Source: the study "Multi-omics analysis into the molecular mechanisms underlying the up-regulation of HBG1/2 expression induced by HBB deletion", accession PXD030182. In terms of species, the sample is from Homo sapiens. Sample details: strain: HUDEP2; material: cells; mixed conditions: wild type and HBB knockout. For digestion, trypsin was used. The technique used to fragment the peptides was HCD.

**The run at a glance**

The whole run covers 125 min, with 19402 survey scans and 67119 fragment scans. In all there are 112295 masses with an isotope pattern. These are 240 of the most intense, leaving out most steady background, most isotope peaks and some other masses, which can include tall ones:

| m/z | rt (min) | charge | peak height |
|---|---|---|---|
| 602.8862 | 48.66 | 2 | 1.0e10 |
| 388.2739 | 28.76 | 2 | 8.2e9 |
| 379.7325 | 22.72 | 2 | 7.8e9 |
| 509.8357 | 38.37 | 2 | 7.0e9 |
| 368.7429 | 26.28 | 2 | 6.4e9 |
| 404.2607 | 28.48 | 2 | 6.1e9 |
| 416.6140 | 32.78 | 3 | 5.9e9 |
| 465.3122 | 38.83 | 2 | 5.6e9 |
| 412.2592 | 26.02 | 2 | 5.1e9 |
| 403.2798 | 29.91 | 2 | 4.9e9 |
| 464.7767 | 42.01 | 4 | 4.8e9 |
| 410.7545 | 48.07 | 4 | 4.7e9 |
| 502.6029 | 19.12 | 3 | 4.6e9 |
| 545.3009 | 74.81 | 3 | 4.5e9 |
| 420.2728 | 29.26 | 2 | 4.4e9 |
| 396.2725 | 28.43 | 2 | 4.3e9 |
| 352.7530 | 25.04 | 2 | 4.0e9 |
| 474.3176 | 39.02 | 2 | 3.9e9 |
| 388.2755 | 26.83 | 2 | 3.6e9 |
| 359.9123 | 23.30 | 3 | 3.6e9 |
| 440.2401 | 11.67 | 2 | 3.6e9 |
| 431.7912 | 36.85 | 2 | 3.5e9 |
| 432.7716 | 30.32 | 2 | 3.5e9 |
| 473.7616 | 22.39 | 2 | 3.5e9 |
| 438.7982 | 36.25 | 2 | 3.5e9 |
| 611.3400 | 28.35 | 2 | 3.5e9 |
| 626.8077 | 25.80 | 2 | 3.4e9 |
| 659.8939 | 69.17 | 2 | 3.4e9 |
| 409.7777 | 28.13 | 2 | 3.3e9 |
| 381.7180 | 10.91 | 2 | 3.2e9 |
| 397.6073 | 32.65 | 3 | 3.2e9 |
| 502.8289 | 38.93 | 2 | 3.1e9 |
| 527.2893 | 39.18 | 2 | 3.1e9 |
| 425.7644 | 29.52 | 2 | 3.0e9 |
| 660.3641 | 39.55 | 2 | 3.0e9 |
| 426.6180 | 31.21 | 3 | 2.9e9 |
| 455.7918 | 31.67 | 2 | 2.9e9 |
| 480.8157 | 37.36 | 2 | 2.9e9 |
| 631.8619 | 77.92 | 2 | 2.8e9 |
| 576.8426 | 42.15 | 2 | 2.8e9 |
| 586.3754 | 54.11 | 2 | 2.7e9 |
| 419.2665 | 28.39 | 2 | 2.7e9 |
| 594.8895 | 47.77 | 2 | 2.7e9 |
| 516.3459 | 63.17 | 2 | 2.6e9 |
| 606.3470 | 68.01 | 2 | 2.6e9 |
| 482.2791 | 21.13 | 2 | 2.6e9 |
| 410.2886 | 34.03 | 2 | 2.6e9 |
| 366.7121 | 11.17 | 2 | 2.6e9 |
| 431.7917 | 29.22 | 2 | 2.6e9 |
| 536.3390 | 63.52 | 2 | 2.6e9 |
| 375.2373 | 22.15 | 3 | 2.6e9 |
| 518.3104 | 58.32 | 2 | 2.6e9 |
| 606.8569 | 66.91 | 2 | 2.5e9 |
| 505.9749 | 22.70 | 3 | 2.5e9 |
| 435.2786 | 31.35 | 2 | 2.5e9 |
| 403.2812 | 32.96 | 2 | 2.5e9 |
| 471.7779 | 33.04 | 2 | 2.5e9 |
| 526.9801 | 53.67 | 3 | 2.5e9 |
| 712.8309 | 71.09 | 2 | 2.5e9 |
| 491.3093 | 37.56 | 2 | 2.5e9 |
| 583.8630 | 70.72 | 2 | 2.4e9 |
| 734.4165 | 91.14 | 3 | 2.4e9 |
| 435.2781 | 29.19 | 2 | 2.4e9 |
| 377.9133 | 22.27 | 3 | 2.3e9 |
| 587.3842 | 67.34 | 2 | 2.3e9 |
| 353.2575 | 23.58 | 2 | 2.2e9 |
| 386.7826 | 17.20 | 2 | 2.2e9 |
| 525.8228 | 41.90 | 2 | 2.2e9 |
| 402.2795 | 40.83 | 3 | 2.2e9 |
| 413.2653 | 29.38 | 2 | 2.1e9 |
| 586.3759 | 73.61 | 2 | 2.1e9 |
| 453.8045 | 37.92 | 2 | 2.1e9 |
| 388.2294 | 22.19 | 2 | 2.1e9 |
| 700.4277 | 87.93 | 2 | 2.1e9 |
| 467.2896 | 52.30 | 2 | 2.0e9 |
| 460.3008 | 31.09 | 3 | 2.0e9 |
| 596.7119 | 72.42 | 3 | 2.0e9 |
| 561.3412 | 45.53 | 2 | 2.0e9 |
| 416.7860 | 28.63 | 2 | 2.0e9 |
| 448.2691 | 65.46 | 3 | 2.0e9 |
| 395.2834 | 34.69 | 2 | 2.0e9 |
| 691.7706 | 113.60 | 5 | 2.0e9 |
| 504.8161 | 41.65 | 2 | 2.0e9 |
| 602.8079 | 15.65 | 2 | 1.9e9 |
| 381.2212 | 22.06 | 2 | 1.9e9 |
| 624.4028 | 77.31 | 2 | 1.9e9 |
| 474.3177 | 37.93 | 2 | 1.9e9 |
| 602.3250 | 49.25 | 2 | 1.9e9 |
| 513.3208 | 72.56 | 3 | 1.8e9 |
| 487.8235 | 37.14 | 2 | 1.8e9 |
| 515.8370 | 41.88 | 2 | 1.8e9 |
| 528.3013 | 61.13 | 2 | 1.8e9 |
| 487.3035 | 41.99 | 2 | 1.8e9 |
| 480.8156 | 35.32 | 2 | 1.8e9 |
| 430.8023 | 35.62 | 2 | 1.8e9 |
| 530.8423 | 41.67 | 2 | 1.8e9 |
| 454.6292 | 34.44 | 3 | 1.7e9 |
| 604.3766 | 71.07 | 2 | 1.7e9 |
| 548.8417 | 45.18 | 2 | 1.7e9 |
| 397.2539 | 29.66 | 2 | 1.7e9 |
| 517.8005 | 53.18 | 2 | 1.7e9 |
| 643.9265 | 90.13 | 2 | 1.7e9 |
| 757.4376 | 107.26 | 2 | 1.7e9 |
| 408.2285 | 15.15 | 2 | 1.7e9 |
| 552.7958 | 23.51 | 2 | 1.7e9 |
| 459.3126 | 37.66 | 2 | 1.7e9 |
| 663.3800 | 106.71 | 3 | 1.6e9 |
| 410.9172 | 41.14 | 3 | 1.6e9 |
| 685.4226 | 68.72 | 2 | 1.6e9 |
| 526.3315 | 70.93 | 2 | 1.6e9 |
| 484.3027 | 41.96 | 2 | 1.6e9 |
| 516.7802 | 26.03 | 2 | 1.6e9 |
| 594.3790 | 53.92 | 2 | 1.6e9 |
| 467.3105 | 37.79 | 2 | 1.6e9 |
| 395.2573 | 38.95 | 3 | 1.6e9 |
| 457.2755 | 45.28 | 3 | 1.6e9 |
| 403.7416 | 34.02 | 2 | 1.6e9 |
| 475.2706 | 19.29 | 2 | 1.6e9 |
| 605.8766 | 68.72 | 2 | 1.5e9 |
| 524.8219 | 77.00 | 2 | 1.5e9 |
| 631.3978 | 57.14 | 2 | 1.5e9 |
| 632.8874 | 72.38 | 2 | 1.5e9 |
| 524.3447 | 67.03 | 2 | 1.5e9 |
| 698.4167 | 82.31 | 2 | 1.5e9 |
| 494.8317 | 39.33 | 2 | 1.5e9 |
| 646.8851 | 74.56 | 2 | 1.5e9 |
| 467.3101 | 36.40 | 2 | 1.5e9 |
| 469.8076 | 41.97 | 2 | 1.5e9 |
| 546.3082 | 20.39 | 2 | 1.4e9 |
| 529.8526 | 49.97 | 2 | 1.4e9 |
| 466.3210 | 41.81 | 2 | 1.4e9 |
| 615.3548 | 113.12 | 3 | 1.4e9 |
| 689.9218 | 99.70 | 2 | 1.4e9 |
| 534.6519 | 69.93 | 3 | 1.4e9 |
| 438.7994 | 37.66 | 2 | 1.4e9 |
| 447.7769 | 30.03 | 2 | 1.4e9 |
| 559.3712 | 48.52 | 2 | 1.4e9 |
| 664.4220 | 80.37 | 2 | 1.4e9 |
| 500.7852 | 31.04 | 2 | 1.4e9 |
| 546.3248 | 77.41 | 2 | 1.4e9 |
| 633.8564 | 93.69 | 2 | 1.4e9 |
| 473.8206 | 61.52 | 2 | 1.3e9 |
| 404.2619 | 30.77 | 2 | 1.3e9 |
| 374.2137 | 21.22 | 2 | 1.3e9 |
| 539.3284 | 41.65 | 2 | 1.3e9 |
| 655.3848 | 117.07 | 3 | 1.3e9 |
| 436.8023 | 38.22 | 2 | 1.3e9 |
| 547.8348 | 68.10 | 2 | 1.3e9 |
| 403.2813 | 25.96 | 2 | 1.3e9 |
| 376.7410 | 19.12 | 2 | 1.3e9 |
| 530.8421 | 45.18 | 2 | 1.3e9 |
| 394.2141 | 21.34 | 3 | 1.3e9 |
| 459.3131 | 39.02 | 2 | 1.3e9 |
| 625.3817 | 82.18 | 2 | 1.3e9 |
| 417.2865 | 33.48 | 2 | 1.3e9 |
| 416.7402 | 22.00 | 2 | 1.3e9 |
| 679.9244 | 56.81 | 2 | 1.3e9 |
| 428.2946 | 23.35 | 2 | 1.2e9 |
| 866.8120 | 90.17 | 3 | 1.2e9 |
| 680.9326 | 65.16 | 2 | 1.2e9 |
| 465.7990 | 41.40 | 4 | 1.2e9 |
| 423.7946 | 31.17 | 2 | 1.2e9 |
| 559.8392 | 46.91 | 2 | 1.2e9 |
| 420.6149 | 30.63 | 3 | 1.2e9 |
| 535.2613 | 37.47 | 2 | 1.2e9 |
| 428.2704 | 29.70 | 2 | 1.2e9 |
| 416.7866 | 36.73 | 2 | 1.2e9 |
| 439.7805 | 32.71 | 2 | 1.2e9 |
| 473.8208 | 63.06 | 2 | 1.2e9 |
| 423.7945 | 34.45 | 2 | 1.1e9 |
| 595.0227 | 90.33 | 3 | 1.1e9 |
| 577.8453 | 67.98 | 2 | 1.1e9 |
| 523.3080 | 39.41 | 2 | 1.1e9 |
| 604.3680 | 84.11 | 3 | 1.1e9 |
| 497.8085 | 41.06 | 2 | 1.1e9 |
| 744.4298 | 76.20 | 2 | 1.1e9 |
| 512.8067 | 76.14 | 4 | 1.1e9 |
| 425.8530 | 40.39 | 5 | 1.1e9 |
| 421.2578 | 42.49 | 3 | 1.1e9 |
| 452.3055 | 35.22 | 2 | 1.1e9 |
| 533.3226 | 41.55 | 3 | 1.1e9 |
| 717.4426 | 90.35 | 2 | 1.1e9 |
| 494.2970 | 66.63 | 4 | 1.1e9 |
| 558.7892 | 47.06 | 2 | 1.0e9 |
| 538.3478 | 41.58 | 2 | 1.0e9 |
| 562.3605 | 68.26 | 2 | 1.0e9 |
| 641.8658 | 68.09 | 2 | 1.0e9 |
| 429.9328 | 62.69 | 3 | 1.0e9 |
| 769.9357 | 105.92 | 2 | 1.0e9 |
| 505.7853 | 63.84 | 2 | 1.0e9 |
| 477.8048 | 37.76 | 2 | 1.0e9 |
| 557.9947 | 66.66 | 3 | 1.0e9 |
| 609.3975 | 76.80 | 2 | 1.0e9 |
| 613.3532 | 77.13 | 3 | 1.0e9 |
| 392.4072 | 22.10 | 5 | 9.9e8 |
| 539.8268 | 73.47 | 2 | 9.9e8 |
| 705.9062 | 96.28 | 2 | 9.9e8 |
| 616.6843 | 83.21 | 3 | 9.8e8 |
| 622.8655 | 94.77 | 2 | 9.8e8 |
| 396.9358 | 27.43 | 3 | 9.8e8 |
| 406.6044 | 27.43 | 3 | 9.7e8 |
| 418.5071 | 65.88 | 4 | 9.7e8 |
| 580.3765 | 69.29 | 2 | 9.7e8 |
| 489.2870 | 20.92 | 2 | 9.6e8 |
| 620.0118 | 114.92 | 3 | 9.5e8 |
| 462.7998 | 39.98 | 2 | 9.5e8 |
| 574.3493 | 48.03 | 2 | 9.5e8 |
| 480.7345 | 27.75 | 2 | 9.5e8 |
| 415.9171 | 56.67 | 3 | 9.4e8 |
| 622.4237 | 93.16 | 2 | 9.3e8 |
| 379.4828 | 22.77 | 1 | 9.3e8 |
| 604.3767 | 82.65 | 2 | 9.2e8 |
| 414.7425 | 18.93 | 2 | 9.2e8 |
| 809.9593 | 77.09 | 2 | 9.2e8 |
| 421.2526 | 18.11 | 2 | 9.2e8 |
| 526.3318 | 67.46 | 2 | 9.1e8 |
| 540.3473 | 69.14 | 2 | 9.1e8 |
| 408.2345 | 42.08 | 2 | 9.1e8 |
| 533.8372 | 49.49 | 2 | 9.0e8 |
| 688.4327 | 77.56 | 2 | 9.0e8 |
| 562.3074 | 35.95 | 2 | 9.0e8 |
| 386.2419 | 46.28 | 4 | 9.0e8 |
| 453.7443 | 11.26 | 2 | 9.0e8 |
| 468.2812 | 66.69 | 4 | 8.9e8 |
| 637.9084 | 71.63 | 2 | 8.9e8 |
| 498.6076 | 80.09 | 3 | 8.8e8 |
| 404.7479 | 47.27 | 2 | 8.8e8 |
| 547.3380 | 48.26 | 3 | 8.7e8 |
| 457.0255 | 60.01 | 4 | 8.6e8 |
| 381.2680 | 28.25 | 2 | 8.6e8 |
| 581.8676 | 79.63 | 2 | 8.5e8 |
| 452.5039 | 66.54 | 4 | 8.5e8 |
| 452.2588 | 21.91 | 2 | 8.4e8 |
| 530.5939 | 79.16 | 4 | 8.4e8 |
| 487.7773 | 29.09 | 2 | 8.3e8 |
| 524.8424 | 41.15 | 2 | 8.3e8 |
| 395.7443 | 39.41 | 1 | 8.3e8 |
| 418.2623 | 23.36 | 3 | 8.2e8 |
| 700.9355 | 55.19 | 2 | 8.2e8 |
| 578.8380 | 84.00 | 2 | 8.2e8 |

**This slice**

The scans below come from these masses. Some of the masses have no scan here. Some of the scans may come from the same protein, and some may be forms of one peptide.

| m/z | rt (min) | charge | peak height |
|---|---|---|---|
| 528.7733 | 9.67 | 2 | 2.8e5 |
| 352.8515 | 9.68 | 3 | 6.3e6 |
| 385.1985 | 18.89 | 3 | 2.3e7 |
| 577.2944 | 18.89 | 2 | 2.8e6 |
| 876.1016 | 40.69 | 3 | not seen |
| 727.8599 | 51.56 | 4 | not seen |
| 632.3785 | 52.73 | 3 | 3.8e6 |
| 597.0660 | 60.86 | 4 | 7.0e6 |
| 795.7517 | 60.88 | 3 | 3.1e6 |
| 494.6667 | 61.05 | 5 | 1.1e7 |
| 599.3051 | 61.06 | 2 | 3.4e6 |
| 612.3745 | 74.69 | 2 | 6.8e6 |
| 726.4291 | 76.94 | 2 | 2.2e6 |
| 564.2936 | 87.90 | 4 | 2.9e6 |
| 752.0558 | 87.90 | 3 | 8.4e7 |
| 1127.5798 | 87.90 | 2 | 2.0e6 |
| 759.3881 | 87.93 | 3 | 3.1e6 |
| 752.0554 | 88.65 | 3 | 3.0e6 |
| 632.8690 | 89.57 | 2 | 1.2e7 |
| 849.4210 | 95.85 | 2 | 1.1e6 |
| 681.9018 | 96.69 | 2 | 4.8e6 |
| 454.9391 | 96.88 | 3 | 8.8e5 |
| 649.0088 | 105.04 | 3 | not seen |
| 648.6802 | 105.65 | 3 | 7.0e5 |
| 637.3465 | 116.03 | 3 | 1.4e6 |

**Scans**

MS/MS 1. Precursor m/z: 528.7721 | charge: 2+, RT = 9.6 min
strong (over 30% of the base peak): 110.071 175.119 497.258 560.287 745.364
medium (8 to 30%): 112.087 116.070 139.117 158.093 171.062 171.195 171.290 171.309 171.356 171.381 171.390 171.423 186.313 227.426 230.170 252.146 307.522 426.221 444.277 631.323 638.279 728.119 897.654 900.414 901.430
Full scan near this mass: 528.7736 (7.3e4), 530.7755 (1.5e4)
Fragment ions: 110.071 is H immonium; 112.087 is R-NH3 immonium; 158.093 is y1-NH3; 175.119 is y1; 230.170 is cleaved tag; 426.221 is y3; 497.258 is y4; 560.287 is b4; 631.323 is b5; 745.364 is b6
Plausible peptides:
1. [TMT6plex]-GTGDANHR	95%
Source protein: Putative RNA-binding protein 15B (RBM15B, Q8NDT2)

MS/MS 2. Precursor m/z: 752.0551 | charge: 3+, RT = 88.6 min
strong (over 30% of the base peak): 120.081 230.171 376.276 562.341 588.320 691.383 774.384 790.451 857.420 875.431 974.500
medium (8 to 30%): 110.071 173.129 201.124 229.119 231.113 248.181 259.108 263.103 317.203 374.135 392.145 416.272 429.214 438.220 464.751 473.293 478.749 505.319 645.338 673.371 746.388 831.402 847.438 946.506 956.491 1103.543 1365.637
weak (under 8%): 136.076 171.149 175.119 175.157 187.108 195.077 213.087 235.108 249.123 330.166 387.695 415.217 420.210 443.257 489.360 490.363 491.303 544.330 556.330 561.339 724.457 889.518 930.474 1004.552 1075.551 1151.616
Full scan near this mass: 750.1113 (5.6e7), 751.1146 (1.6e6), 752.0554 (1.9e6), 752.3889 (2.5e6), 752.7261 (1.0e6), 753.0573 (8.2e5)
Fragment ions: 120.081 is F immonium; 173.129 is internal TV-CO; 201.124 is internal TV; 229.119 is internal VE; 230.171 is cleaved tag; 235.108 is internal FD-CO; 263.103 is internal FD; 317.203 is b1; 330.166 is internal ETV; 374.135 is internal EFD-H2O; 376.276 is y1; 392.145 is internal EFD; 416.272 is b2; 473.293 is b3; 505.319 is y2; 544.330 is y3-H2O; 562.341 is y3; 588.320 is b4; 645.338 is b5; 673.371 is y4-H2O; 691.383 is y4; 746.388 is a6; 774.384 is b6; 790.451 is y5; 847.438 is a7; 857.420 is b7-H2O; 875.431 is b7; 889.518 is y6; 946.506 is a8; 956.491 is b8-H2O; 974.500 is b8; 1004.552 is y7; 1075.551 is a9; 1103.543 is b9; 1151.616 is y8; 1365.637 is b11
Plausible peptides:
1. [TMT6plex]-SVGDGETVEFDVVEGEK[TMT6plex]	99%
Source protein: Y-box-binding protein 1 (YBX1, P67809) (or a close relative)

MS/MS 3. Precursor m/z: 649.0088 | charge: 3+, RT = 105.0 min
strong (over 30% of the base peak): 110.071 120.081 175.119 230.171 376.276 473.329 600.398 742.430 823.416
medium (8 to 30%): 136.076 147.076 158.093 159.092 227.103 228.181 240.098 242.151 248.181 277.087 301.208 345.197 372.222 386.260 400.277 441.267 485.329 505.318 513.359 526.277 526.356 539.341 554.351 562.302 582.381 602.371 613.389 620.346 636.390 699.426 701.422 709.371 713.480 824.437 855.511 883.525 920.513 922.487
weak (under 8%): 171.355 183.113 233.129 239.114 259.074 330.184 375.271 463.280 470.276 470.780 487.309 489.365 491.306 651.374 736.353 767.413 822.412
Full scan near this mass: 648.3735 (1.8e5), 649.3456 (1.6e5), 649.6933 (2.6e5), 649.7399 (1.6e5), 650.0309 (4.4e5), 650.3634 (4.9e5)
Fragment ions: 120.081 is F immonium; 230.171 is cleaved tag; 301.208 is b1; 376.276 is y1; 400.277 is b2; 487.309 is y2-H2O; 505.318 is y2; 513.359 is b3; 582.381 is b4-H2O; 600.398 is b4; 620.346 is y3; 713.480 is b5; 767.413 is y4; 822.412 is y12^2+; 824.437 is y5
Plausible peptides:
1. [TMT6plex]-AVISLM[Oxidation]EMGFDEK[TMT6plex] with an M+1 precursor	50%
2. [TMT6plex]-AVISLMEM[Oxidation]GFDEK[TMT6plex] with an M+1 precursor	40%
The fragments leave the site open.
Source protein: Ubiquitin-associated domain-containing protein 1 (UBAC1, Q9BSL1)

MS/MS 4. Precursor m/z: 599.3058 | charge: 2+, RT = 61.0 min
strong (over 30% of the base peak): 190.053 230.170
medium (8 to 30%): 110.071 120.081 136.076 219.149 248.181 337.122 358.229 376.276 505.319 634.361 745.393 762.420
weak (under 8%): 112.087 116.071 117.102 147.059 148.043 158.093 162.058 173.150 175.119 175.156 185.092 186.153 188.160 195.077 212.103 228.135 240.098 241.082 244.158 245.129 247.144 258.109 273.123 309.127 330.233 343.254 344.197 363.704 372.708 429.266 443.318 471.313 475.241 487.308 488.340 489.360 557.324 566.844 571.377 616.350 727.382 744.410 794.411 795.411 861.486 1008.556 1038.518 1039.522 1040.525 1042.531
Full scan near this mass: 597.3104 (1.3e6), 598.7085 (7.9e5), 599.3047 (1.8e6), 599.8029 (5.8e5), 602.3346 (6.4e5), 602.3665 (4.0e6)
Fragment ions: 120.081 is F immonium; 162.058 is a1; 190.053 is b1; 219.149 is internal FV-CO; 228.135 is internal VQ; 230.170 is cleaved tag; 240.098 is internal QE-H2O; 247.144 is internal FV; 258.109 is internal QE; 273.123 is b2-CH4SO; 309.127 is a2; 337.122 is b2; 372.708 is y4-H2O^2+; 376.276 is y1; 487.308 is y2-H2O; 505.319 is y2; 616.350 is y3-H2O; 634.361 is y3; 744.410 is y4-H2O; 745.393 is y4-NH3; 762.420 is y4; 861.486 is y5; 1008.556 is y6
Plausible peptides:
1. [Acetyl]-M[Oxidation]FVQEEK[TMT6plex]	99%
Source protein: Ubiquitin-associated domain-containing protein 1 (UBAC1, Q9BSL1)

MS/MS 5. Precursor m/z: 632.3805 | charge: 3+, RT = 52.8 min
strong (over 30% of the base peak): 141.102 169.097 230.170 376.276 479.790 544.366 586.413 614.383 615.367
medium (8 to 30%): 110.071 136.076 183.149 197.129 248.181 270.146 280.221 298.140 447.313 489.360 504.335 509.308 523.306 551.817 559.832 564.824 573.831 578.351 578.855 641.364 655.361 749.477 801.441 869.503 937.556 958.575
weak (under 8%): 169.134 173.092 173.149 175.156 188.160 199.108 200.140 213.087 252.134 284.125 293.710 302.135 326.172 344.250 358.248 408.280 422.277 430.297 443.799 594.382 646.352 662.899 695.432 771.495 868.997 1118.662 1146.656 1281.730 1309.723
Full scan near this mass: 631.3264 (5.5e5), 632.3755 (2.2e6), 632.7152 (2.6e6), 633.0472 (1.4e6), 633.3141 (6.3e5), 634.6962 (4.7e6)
Fragment ions: 136.076 is Y immonium; 230.170 is cleaved tag; 293.710 is y3^2+; 358.248 is b2^2+; 376.276 is y1; 422.277 is b3^2+; 479.790 is b4^2+; 489.360 is y2; 523.306 is b5^2+; 564.824 is b6-H2O^2+; 573.831 is b6^2+; 586.413 is y3; 646.352 is b7-H2O^2+; 655.361 is b7^2+; 749.477 is y4; 937.556 is y6; 958.575 is b4; 1118.662 is a6; 1146.656 is b6; 1281.730 is a7; 1309.723 is b7
Plausible peptides:
1. [TMT6plex]-K[TMT6plex]QQDSTYPIK[TMT6plex]	99%
Source protein: Dolichyl-diphosphooligosaccharide--protein glycosyltransferase subunit STT3A (STT3A, P46977)

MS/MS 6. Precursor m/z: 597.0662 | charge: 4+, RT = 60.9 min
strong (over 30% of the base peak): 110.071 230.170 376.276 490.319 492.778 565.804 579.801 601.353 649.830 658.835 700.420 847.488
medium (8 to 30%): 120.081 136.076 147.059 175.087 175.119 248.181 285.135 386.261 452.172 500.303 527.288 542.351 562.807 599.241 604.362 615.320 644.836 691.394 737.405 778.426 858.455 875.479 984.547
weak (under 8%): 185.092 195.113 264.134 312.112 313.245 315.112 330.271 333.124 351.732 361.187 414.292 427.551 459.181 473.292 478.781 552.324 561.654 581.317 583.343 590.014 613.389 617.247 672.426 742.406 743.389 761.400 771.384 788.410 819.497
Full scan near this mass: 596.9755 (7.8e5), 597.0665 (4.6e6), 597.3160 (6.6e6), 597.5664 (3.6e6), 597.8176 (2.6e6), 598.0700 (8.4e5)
Fragment ions: 110.071 is H immonium; 120.081 is F immonium; 185.092 is internal SP; 195.113 is internal PP; 230.170 is cleaved tag; 285.135 is internal FH; 312.112 is internal HC[+71.0371]; 315.112 is internal C[+71.0371]AS-H2O; 333.124 is internal C[+71.0371]AS; 376.276 is y1; 386.261 is b2; 459.181 is internal FHC[+71.0371]; 473.292 is y2-NH3; 490.319 is y2; 492.778 is b7^2+; 500.303 is b3; 579.801 is b8^2+; 583.343 is b4-H2O; 601.353 is b4; 604.362 is y3; 615.320 is b9^2+; 649.830 is b10-H2O^2+; 658.835 is b10^2+; 672.426 is a5; 691.394 is y4; 700.420 is b5; 761.400 is y5-NH3; 778.426 is y5; 819.497 is a6; 847.488 is b6; 858.455 is y6-NH3; 875.479 is y6; 984.547 is b7
Plausible peptides:
1. [+229.1629]-GVNTVFHC[+71.0371]ASPPPSSNNK[+229.1629]	90%
Source protein: Sterol-4-alpha-carboxylate 3-dehydrogenase, decarboxylating (NSDHL, Q15738)

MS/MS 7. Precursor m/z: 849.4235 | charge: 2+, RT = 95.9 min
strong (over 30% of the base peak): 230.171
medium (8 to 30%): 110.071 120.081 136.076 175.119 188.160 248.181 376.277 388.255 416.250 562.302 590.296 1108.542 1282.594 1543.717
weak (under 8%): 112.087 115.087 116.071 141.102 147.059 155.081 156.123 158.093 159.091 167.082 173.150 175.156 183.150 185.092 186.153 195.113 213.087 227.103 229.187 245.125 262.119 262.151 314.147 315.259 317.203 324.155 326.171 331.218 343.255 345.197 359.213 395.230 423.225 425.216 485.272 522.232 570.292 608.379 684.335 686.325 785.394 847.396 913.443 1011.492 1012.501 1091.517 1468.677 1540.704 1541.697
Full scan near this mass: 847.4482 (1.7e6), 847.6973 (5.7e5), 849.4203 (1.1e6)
Fragment ions: 112.087 is R-NH3 immonium; 120.081 is F immonium; 136.076 is Y immonium; 158.093 is y1-NH3; 159.091 is W immonium; 175.119 is y1; 230.171 is cleaved tag; 245.125 is y2-NH3; 262.151 is y2; 324.155 is internal PPE; 326.171 is internal PEV; 388.255 is a1; 416.250 is b1; 423.225 is internal PPEV; 425.216 is y3; 522.232 is y4-NH3; 562.302 is a2; 570.292 is internal PPEVF; 590.296 is b2; 684.335 is internal PPEVFN; 686.325 is y5; 785.394 is y6; 913.443 is b5; 1011.492 is y8; 1012.501 is y8 M+1; 1091.517 is y9-NH3; 1108.542 is y9; 1282.594 is y10
Plausible peptides:
1. [+229.1629]-WC[+71.0371]PPEVFNYSR	90%
Source protein: Tyrosine-protein kinase Tec (TEC, P42680)

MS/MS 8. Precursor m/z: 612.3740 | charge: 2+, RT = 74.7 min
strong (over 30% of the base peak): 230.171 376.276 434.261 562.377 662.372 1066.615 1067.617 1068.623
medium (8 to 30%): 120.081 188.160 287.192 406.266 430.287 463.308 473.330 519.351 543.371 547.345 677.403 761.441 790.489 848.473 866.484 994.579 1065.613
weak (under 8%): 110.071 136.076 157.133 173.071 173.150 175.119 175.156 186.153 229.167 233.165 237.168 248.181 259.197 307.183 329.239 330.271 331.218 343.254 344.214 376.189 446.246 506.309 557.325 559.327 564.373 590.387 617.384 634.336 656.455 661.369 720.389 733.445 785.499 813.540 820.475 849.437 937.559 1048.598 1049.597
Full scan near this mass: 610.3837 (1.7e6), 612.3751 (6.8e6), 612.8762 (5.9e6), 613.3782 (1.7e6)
Fragment ions: 120.081 is F immonium; 230.171 is cleaved tag; 259.197 is a1; 287.192 is b1; 376.189 is internal FID; 376.276 is y1; 406.266 is a2; 434.261 is b2; 463.308 is y2; 519.351 is a3; 547.345 is b3; 562.377 is y3; 662.372 is b4; 677.403 is y4; 733.445 is a5; 761.441 is b5; 790.489 is y5; 820.475 is a6; 848.473 is b6; 937.559 is y6
Plausible peptides:
1. [TMT6plex]-GFIDVSK[TMT6plex]	99%
Source protein: Tyrosine-protein kinase Tec (TEC, P42680)

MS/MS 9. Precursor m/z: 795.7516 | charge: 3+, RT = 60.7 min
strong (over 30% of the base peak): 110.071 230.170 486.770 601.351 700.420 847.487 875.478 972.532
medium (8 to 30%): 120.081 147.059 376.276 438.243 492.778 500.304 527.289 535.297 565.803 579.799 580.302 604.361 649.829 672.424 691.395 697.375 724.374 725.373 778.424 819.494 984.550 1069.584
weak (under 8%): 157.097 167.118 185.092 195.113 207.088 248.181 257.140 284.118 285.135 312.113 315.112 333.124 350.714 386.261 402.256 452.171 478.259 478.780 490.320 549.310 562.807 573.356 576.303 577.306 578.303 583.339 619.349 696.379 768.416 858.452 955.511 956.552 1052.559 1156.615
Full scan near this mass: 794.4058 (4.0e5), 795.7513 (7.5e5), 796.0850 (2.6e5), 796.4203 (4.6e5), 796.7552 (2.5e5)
Same neutral mass as scan 6, in a different charge state and at about the same time. Shared peaks include that scan's b7^2+, b8^2+, y1, y2, y3, y4, y5 and y6.
Fragment ions: 110.071 is H immonium; 120.081 is F immonium; 157.097 is internal SP-CO; 167.118 is internal PP-CO; 185.092 is internal SP; 195.113 is internal PP; 230.170 is cleaved tag; 257.140 is internal FH-CO; 284.118 is internal HC[+71.0371]-CO; 285.135 is internal FH; 312.113 is internal HC[+71.0371]; 315.112 is internal C[+71.0371]AS-H2O; 333.124 is internal C[+71.0371]AS; 376.276 is y1; 386.261 is b2; 438.243 is y6^2+; 478.259 is y7-NH3^2+; 486.770 is y7^2+; 490.320 is y2; 492.778 is b7^2+; 500.304 is b3; 535.297 is y8^2+; 573.356 is a4; 579.799 is b8^2+; 580.302 is b8^2+ M+1; 583.339 is b4-H2O; 601.351 is b4; 604.361 is y3; 649.829 is b10-H2O^2+; 672.424 is a5; 691.395 is y4; 700.420 is b5; 778.424 is y5; 819.494 is a6; 847.487 is b6; 858.452 is y6-NH3; 875.478 is y6; 955.511 is y7-NH3; 956.552 is a7; 972.532 is y7; 984.550 is b7; 1052.559 is y8-NH3; 1069.584 is y8; 1156.615 is y9
Plausible peptides:
1. [+229.1629]-GVNTVFHC[+71.0371]ASPPPSSNNK[+229.1629]	90%
Source protein: Sterol-4-alpha-carboxylate 3-dehydrogenase, decarboxylating (NSDHL, Q15738)

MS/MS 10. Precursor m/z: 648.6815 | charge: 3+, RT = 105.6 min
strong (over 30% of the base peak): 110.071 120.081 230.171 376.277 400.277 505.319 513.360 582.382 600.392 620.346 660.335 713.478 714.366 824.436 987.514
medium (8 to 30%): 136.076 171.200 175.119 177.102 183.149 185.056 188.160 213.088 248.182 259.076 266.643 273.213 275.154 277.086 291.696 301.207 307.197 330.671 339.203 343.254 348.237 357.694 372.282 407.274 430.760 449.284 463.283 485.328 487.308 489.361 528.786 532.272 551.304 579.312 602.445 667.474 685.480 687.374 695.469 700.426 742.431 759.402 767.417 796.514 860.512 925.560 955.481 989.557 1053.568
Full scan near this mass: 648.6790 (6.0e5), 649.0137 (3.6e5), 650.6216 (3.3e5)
Fragment ions: 120.081 is F immonium; 230.171 is cleaved tag; 259.076 is internal M[Oxidation]E-H2O; 273.213 is a1; 277.086 is internal M[Oxidation]E; 301.207 is b1; 372.282 is a2; 376.277 is y1; 400.277 is b2; 487.308 is y2-H2O; 505.319 is y2; 513.360 is b3; 582.382 is b4-H2O; 600.392 is b4; 620.346 is y3; 685.480 is a5; 695.469 is b5-H2O; 713.478 is b5; 767.417 is y4; 796.514 is b6-CH4SO; 824.436 is y5; 860.512 is b6; 925.560 is b7-CH4SO; 955.481 is y6; 989.557 is b7
Plausible peptides:
1. [TMT6plex]-AVISLM[Oxidation]EMGFDEK[TMT6plex]	99%
Source protein: Ubiquitin-associated domain-containing protein 1 (UBAC1, Q9BSL1)

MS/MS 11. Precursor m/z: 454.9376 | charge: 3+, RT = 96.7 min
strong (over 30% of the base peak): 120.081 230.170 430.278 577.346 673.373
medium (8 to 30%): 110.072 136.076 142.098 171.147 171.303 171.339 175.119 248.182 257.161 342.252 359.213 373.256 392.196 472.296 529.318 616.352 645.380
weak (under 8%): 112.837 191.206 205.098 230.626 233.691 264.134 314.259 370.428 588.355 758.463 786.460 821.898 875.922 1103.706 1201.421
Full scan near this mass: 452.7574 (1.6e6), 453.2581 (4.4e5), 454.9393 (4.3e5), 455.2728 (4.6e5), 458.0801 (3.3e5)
Fragment ions: 120.081 is F immonium; 175.119 is y1; 205.098 is internal FG; 230.170 is cleaved tag; 257.161 is y2-NH3; 359.213 is b1; 373.256 is y3; 430.278 is y4; 472.296 is b2; 529.318 is b3; 577.346 is y5; 588.355 is a4; 616.352 is b4; 645.380 is a5; 673.373 is b5; 758.463 is a6; 786.460 is b6
Plausible peptides:
1. [TMT6plex]-ELGSGLFGVVR	99%
Source protein: Tyrosine-protein kinase Tec (TEC, P42680)

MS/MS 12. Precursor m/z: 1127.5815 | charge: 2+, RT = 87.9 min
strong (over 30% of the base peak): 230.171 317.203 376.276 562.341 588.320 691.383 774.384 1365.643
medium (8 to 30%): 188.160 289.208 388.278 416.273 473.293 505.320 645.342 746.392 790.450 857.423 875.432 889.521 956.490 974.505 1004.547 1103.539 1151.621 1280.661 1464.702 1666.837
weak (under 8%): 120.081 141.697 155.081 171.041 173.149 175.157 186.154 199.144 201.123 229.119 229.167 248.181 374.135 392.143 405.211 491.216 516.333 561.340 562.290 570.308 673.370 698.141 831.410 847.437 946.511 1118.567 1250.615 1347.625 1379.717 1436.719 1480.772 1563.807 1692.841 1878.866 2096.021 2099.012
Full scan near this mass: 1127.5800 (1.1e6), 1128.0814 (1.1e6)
The same neutral mass as scan 2, in a different charge state. The peaks in common include that scan's y1, y2, y3, y4, y5, y6, y7 and y8.
Fragment ions: 120.081 is F immonium; 199.144 is internal VV; 201.123 is internal TV; 229.119 is internal VE; 230.171 is cleaved tag; 289.208 is a1; 317.203 is b1; 374.135 is internal EFD-H2O; 376.276 is y1; 388.278 is a2; 392.143 is internal EFD; 416.273 is b2; 473.293 is b3; 491.216 is internal VEFD; 505.320 is y2; 562.341 is y3; 570.308 is b4-H2O; 588.320 is b4; 645.342 is b5; 673.370 is y4-H2O; 691.383 is y4; 746.392 is a6; 774.384 is b6; 790.450 is y5; 847.437 is a7; 857.423 is b7-H2O; 875.432 is b7; 889.521 is y6; 946.511 is a8; 956.490 is b8-H2O; 974.505 is b8; 1004.547 is y7; 1103.539 is b9; 1118.567 is precursor-H2O^2+; 1151.621 is y8; 1250.615 is b10; 1280.661 is y9; 1347.625 is b11-H2O; 1365.643 is b11; 1379.717 is y10; 1436.719 is a12; 1464.702 is b12; 1480.772 is y11; 1666.837 is y13; 1878.866 is b16
Plausible peptides:
1. [TMT6plex]-SVGDGETVEFDVVEGEK[TMT6plex]	99%
Source protein: Y-box-binding protein 1 (YBX1, P67809) (or a close relative)

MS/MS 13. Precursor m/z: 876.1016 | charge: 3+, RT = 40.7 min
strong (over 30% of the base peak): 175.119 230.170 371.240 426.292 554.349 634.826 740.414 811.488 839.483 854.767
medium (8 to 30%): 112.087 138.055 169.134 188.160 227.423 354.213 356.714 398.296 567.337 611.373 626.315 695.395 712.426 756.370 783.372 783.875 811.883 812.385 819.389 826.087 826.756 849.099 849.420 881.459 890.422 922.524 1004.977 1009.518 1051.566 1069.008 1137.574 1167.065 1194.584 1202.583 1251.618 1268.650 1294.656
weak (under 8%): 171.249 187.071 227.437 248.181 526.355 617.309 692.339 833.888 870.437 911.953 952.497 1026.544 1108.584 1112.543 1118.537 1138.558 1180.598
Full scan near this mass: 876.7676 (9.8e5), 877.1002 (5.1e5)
Fragment ions: 112.087 is R-NH3 immonium; 175.119 is y1; 187.071 is internal GE; 230.170 is cleaved tag; 354.213 is y3-NH3; 356.714 is y6^2+; 371.240 is y3; 398.296 is a2; 426.292 is b2; 526.355 is a3; 554.349 is b3; 567.337 is y5-NH3; 611.373 is b4; 626.315 is y12-NH3^2+; 634.826 is y12^2+; 692.339 is y13^2+; 695.395 is y6-NH3; 712.426 is y6; 740.414 is b5; 756.370 is y15^2+; 811.488 is a6; 811.883 is y16-H2O^2+; 812.385 is y16-NH3^2+; 839.483 is b6; 854.767 is precursor-CH4SO^3+; 881.459 is y8-NH3; 922.524 is b7-CH4SO; 952.497 is y9-NH3; 1009.518 is y10-NH3; 1026.544 is y10; 1051.566 is b8-CH4SO; 1108.584 is b9-CH4SO; 1137.574 is y11-NH3; 1251.618 is y12-NH3; 1268.650 is y12; 1294.656 is b11-CH4SO
Plausible peptides:
1. [TMT6plex]-PVQGEVM[Oxidation]EGADNQGAGEQGRPVR	99%
Source protein: Y-box-binding protein 1 (YBX1, P67809)

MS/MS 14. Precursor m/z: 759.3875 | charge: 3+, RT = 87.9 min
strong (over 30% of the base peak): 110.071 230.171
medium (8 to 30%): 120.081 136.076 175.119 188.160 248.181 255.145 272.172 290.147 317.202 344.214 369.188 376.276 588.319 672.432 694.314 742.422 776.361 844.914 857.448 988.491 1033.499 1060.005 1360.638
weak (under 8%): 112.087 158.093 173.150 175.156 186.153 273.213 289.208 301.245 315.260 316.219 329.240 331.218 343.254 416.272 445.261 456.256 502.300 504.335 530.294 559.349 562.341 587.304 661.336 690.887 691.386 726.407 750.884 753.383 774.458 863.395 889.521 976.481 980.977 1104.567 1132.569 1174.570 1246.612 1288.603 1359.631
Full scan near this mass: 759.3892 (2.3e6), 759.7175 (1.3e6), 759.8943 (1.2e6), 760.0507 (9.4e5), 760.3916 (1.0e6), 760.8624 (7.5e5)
Relative to scan 12, this peptide measures about 21.99 Da heavier. Recurring here: scan 12's b1, b2, b4, y1, y3, y4 and y6.
Fragment ions: 120.081 is F immonium; 230.171 is cleaved tag; 289.208 is a1; 317.202 is b1; 376.276 is y1; 416.272 is b2; 445.261 is y6^2+; 562.341 is y3; 587.304 is y8^2+; 588.319 is b4; 691.386 is y4; 753.383 is precursor-H2O^3+; 844.914 is y13^2+; 889.521 is y6
Plausible peptides:
1. [TMT6plex]-SVGDGETVEFDVVEGEK[TMT6plex], carrying a sodium ion in place of a proton (+21.982 Da) at an undetermined site	90%
Source protein: Y-box-binding protein 1 (YBX1, P67809) (or a close relative)

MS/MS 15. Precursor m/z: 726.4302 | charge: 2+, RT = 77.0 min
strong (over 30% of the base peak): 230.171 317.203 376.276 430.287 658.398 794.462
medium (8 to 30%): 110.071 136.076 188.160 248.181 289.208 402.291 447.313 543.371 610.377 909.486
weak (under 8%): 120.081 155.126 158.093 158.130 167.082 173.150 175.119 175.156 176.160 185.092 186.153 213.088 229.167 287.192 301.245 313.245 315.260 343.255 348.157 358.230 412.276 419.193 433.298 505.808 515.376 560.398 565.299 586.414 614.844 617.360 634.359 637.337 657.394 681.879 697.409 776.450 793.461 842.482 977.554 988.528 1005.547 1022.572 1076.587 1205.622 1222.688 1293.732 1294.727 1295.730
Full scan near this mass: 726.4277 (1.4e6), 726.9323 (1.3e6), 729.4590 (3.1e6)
Fragment ions: 136.076 is Y immonium; 167.082 is internal PS-H2O; 185.092 is internal PS; 213.088 is internal DP; 230.171 is cleaved tag; 289.208 is a1; 317.203 is b1; 348.157 is internal PSY; 376.276 is y1; 402.291 is a2; 412.276 is b2-H2O; 419.193 is internal PSYA; 430.287 is b2; 447.313 is y2; 515.376 is a3; 543.371 is b3; 610.377 is y3; 658.398 is b4; 697.409 is y4; 776.450 is y5-H2O; 794.462 is y5; 842.482 is b6; 909.486 is y6; 977.554 is a7; 1005.547 is b7; 1022.572 is y7; 1076.587 is b8
Plausible peptides:
1. [TMT6plex]-SLLDPSYAK[TMT6plex]	99%
Source protein: Dolichyl-diphosphooligosaccharide--protein glycosyltransferase subunit STT3A (STT3A, P46977)

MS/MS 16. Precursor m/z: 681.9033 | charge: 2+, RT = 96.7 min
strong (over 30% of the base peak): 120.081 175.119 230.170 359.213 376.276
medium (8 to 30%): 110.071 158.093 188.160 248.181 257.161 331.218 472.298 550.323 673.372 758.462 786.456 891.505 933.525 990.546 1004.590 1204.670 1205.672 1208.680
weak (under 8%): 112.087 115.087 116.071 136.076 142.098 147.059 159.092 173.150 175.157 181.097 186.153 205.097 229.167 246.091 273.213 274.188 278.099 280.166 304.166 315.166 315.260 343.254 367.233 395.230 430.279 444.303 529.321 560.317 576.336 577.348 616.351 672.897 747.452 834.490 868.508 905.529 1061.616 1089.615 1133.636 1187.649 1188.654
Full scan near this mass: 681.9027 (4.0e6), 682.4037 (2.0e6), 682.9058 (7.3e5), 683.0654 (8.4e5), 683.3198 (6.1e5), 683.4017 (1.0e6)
Same neutral mass as scan 11, in a different charge state and at about the same time. The peaks in common include that scan's b2, b3, b4, b5, b6, y1, y4 and y5.
Fragment ions: 112.087 is R-NH3 immonium; 120.081 is F immonium; 158.093 is y1-NH3; 175.119 is y1; 205.097 is internal FG; 230.170 is cleaved tag; 257.161 is y2-NH3; 274.188 is y2; 304.166 is internal FGV; 315.166 is internal LGSG; 331.218 is a1; 359.213 is b1; 430.279 is y4; 444.303 is a2; 472.298 is b2; 529.321 is b3; 560.317 is y5-NH3; 577.348 is y5; 616.351 is b4; 672.897 is precursor-H2O^2+; 673.372 is b5; 747.452 is y7; 758.462 is a6; 786.456 is b6; 834.490 is y8; 891.505 is y9; 905.529 is a7; 933.525 is b7; 990.546 is b8; 1004.590 is y10; 1061.616 is a9; 1089.615 is b9
Plausible peptides:
1. [TMT6plex]-ELGSGLFGVVR	99%
Source protein: Tyrosine-protein kinase Tec (TEC, P42680)

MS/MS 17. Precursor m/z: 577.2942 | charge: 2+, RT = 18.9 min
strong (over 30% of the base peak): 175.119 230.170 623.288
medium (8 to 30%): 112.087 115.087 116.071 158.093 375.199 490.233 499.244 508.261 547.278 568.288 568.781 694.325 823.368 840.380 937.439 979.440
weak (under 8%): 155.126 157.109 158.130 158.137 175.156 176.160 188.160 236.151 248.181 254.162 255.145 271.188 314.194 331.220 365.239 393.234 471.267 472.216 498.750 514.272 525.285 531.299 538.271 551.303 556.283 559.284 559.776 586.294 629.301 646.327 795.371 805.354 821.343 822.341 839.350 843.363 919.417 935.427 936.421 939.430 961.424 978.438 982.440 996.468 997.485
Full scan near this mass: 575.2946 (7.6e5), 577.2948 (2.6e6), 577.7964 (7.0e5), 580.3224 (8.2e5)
Fragment ions: 112.087 is R-NH3 immonium; 157.109 is y1-H2O; 158.093 is y1-NH3; 175.119 is y1; 230.170 is cleaved tag; 314.194 is y2-NH3; 331.220 is y2; 365.239 is a1; 393.234 is b1; 472.216 is internal DAER; 490.233 is b6^2+; 508.261 is b2; 514.272 is y4-NH3; 531.299 is y4; 568.288 is precursor-H2O^2+; 568.781 is precursor-NH3^2+; 623.288 is b3; 629.301 is y5-NH3; 646.327 is y5; 694.325 is b4; 795.371 is a5; 805.354 is b5-H2O; 823.368 is b5
Plausible peptides:
1. [TMT6plex]-YDDAERR	99%
Source protein: Elongation factor 1-delta (EEF1D, P29692)

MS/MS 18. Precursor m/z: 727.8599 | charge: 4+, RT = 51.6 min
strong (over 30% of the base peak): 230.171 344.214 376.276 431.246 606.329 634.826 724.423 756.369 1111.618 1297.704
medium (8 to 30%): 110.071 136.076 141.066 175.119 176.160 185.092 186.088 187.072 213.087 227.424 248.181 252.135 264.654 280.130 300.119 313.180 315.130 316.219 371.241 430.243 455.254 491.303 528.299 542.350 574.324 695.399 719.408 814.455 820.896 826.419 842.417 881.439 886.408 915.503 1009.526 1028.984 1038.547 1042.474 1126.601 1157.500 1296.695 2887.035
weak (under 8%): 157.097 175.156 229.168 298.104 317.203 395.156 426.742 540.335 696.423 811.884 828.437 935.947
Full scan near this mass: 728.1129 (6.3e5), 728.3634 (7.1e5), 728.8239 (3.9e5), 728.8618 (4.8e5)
Against scan 13, this peptide measures about 282.13 Da heavier. Recurring here: scan 13's y1, y3, y12^2+ and y15^2+.
Fragment ions: 175.119 is y1; 186.088 is internal GAG; 230.171 is cleaved tag; 315.130 is internal QGE; 317.203 is b1; 371.241 is y3; 431.246 is b2; 528.299 is b3; 634.826 is y12^2+; 695.399 is y6-NH3; 696.423 is a5; 724.423 is b5; 756.369 is y15^2+; 811.884 is y16-H2O^2+; 820.896 is y16^2+; 886.408 is y17^2+; 935.947 is y18^2+; 1009.526 is y10-NH3; 1028.984 is y20^2+; 1038.547 is b8
Plausible peptides:
1. [TMT6plex]-SNPPVQGEVMEGADNQGAGEQGRPVR	90%
Source protein: Y-box-binding protein 1 (YBX1, P67809)

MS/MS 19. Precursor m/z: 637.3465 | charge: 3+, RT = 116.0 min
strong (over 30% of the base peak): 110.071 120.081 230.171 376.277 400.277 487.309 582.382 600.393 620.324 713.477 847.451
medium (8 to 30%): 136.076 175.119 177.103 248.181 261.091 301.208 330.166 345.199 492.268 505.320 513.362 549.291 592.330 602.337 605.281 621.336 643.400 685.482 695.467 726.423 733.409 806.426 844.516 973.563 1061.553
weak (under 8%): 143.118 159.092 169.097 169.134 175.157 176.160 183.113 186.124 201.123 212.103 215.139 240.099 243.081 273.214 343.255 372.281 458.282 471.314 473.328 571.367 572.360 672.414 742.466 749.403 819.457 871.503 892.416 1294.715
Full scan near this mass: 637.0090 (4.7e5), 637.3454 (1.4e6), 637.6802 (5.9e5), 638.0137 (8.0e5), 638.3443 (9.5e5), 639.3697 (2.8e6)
Relative to scan 10, the neutral mass is about 34.01 Da lighter. Recurring here: scan 10's b1, b2, b3, b4, b5, y1 and y2.
Fragment ions: 120.081 is F immonium; 183.113 is internal IS-H2O; 201.123 is internal IS; 230.171 is cleaved tag; 243.081 is internal ME-H2O; 261.091 is internal ME; 273.214 is a1; 301.208 is b1; 372.281 is a2; 376.277 is y1; 400.277 is b2; 487.309 is y2-H2O; 505.320 is y2; 513.362 is b3; 582.382 is b4-H2O; 600.393 is b4; 602.337 is y3; 685.482 is a5; 695.467 is b5-H2O; 713.477 is b5; 749.403 is y4; 806.426 is y5; 844.516 is b6; 973.563 is b7
Plausible peptides:
1. [TMT6plex]-AVISLMEMGFD[Dehydrated]EK[TMT6plex]	80%
2. [TMT6plex]-AVISLMEMGFDE[Dehydrated]K[TMT6plex]	10%
The fragments leave the site open.
Source protein: Ubiquitin-associated domain-containing protein 1 (UBAC1, Q9BSL1)

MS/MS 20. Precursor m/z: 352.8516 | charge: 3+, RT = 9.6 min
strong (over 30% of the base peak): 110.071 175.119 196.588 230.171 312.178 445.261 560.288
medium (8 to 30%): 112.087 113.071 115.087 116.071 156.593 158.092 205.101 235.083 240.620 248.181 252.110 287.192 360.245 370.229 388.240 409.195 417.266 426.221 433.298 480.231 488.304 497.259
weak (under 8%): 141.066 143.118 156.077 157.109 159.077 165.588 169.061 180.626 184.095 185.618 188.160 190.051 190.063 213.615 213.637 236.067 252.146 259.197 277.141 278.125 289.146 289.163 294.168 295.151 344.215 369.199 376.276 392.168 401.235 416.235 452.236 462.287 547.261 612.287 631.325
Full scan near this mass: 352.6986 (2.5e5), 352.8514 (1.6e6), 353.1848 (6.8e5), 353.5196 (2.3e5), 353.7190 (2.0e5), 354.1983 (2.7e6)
The same neutral mass as scan 1, at another charge and at about the same time. The peaks in common include that scan's b4, b5, y1, y3 and y4.
Fragment ions: 110.071 is H immonium; 112.087 is R-NH3 immonium; 141.066 is internal TG-H2O; 156.593 is y2^2+; 157.109 is y1-H2O; 158.092 is y1-NH3; 159.077 is internal TG; 175.119 is y1; 205.101 is y3-NH3^2+; 213.615 is y3^2+; 230.171 is cleaved tag; 240.620 is y4-NH3^2+; 252.110 is internal NH; 259.197 is a1; 287.192 is b1; 294.168 is y2-H2O; 295.151 is y2-NH3; 312.178 is y2; 360.245 is a2; 370.229 is b2-H2O; 388.240 is b2; 409.195 is y3-NH3; 417.266 is a3; 426.221 is y3; 445.261 is b3; 480.231 is y4-NH3; 497.259 is y4; 560.288 is b4; 612.287 is y5; 631.325 is b5
Plausible peptides:
1. [TMT6plex]-GTGDANHR	99%
Source protein: Putative RNA-binding protein 15B (RBM15B, Q8NDT2)

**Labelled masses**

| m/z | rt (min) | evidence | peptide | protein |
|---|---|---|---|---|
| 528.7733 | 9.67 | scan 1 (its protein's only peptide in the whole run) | [TMT6plex]-GTGDANHR | RBM15B (rests on one peptide) |
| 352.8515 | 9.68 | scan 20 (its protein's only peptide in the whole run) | [TMT6plex]-GTGDANHR | RBM15B (rests on one peptide) |
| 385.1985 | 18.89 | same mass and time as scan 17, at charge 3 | [TMT6plex]-YDDAERR | EEF1D |
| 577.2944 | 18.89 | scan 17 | [TMT6plex]-YDDAERR | EEF1D |
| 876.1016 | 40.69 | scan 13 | [TMT6plex]-PVQGEVM[Oxidation]EGADNQGAGEQGRPVR | YBX1 |
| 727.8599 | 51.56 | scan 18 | [TMT6plex]-SNPPVQGEVMEGADNQGAGEQGRPVR | YBX1 |
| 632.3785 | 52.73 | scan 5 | [TMT6plex]-K[TMT6plex]QQDSTYPIK[TMT6plex] | STT3A |
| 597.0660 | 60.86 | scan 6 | [+229.1629]-GVNTVFHC[+71.0371]ASPPPSSNNK[+229.1629] | NSDHL |
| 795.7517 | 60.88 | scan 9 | [+229.1629]-GVNTVFHC[+71.0371]ASPPPSSNNK[+229.1629] | NSDHL |
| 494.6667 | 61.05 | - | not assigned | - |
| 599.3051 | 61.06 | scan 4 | [Acetyl]-M[Oxidation]FVQEEK[TMT6plex] | UBAC1 |
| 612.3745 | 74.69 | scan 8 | [TMT6plex]-GFIDVSK[TMT6plex] | TEC |
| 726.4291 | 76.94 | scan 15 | [TMT6plex]-SLLDPSYAK[TMT6plex] | STT3A |
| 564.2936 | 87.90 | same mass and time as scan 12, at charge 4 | [TMT6plex]-SVGDGETVEFDVVEGEK[TMT6plex] | YBX1 (or a close relative) |
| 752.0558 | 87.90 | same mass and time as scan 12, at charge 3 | [TMT6plex]-SVGDGETVEFDVVEGEK[TMT6plex] | YBX1 (or a close relative) |
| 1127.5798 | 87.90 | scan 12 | [TMT6plex]-SVGDGETVEFDVVEGEK[TMT6plex] | YBX1 (or a close relative) |
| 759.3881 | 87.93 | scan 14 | [TMT6plex]-SVGDGETVEFDVVEGEK[TMT6plex] and a sodium ion in place of a proton (+21.982 Da), position not fixed by the fragments | YBX1 (or a close relative) |
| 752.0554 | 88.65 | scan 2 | [TMT6plex]-SVGDGETVEFDVVEGEK[TMT6plex] | YBX1 (or a close relative) |
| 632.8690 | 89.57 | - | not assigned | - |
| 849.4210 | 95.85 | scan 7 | [+229.1629]-WC[+71.0371]PPEVFNYSR | TEC |
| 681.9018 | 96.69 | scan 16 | [TMT6plex]-ELGSGLFGVVR | TEC |
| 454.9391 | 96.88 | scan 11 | [TMT6plex]-ELGSGLFGVVR | TEC |
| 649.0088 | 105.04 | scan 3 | [TMT6plex]-AVISLM[Oxidation]EMGFDEK[TMT6plex] with an M+1 precursor (site uncertain) | UBAC1 |
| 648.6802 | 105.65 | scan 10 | [TMT6plex]-AVISLM[Oxidation]EMGFDEK[TMT6plex] | UBAC1 |
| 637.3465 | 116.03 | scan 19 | [TMT6plex]-AVISLMEMGFD[Dehydrated]EK[TMT6plex] (site uncertain) | UBAC1 |

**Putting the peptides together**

- Scans 2, 12, 13, 14 and 18: 3 peptides of Y-box-binding protein 1 (YBX1, P67809). These scans cover residues 102-118 and 209-234 of its 324 residues. 1 of the peptides could also come from a close relative.
- Scans 3, 4, 10 and 19: 2 peptides of Ubiquitin-associated domain-containing protein 1 (UBAC1, Q9BSL1). These scans cover residues 1-7 and 293-305 of its 405 residues.
- Scans 5 and 15: 2 peptides of Dolichyl-diphosphooligosaccharide--protein glycosyltransferase subunit STT3A (STT3A, P46977). These scans cover residues 332-340 and 444-453 of its 705 residues.
- Scans 7, 8, 11 and 16: 3 peptides of Tyrosine-protein kinase Tec (TEC, P42680). These scans cover residues 52-58, 375-385 and 531-541 of its 631 residues.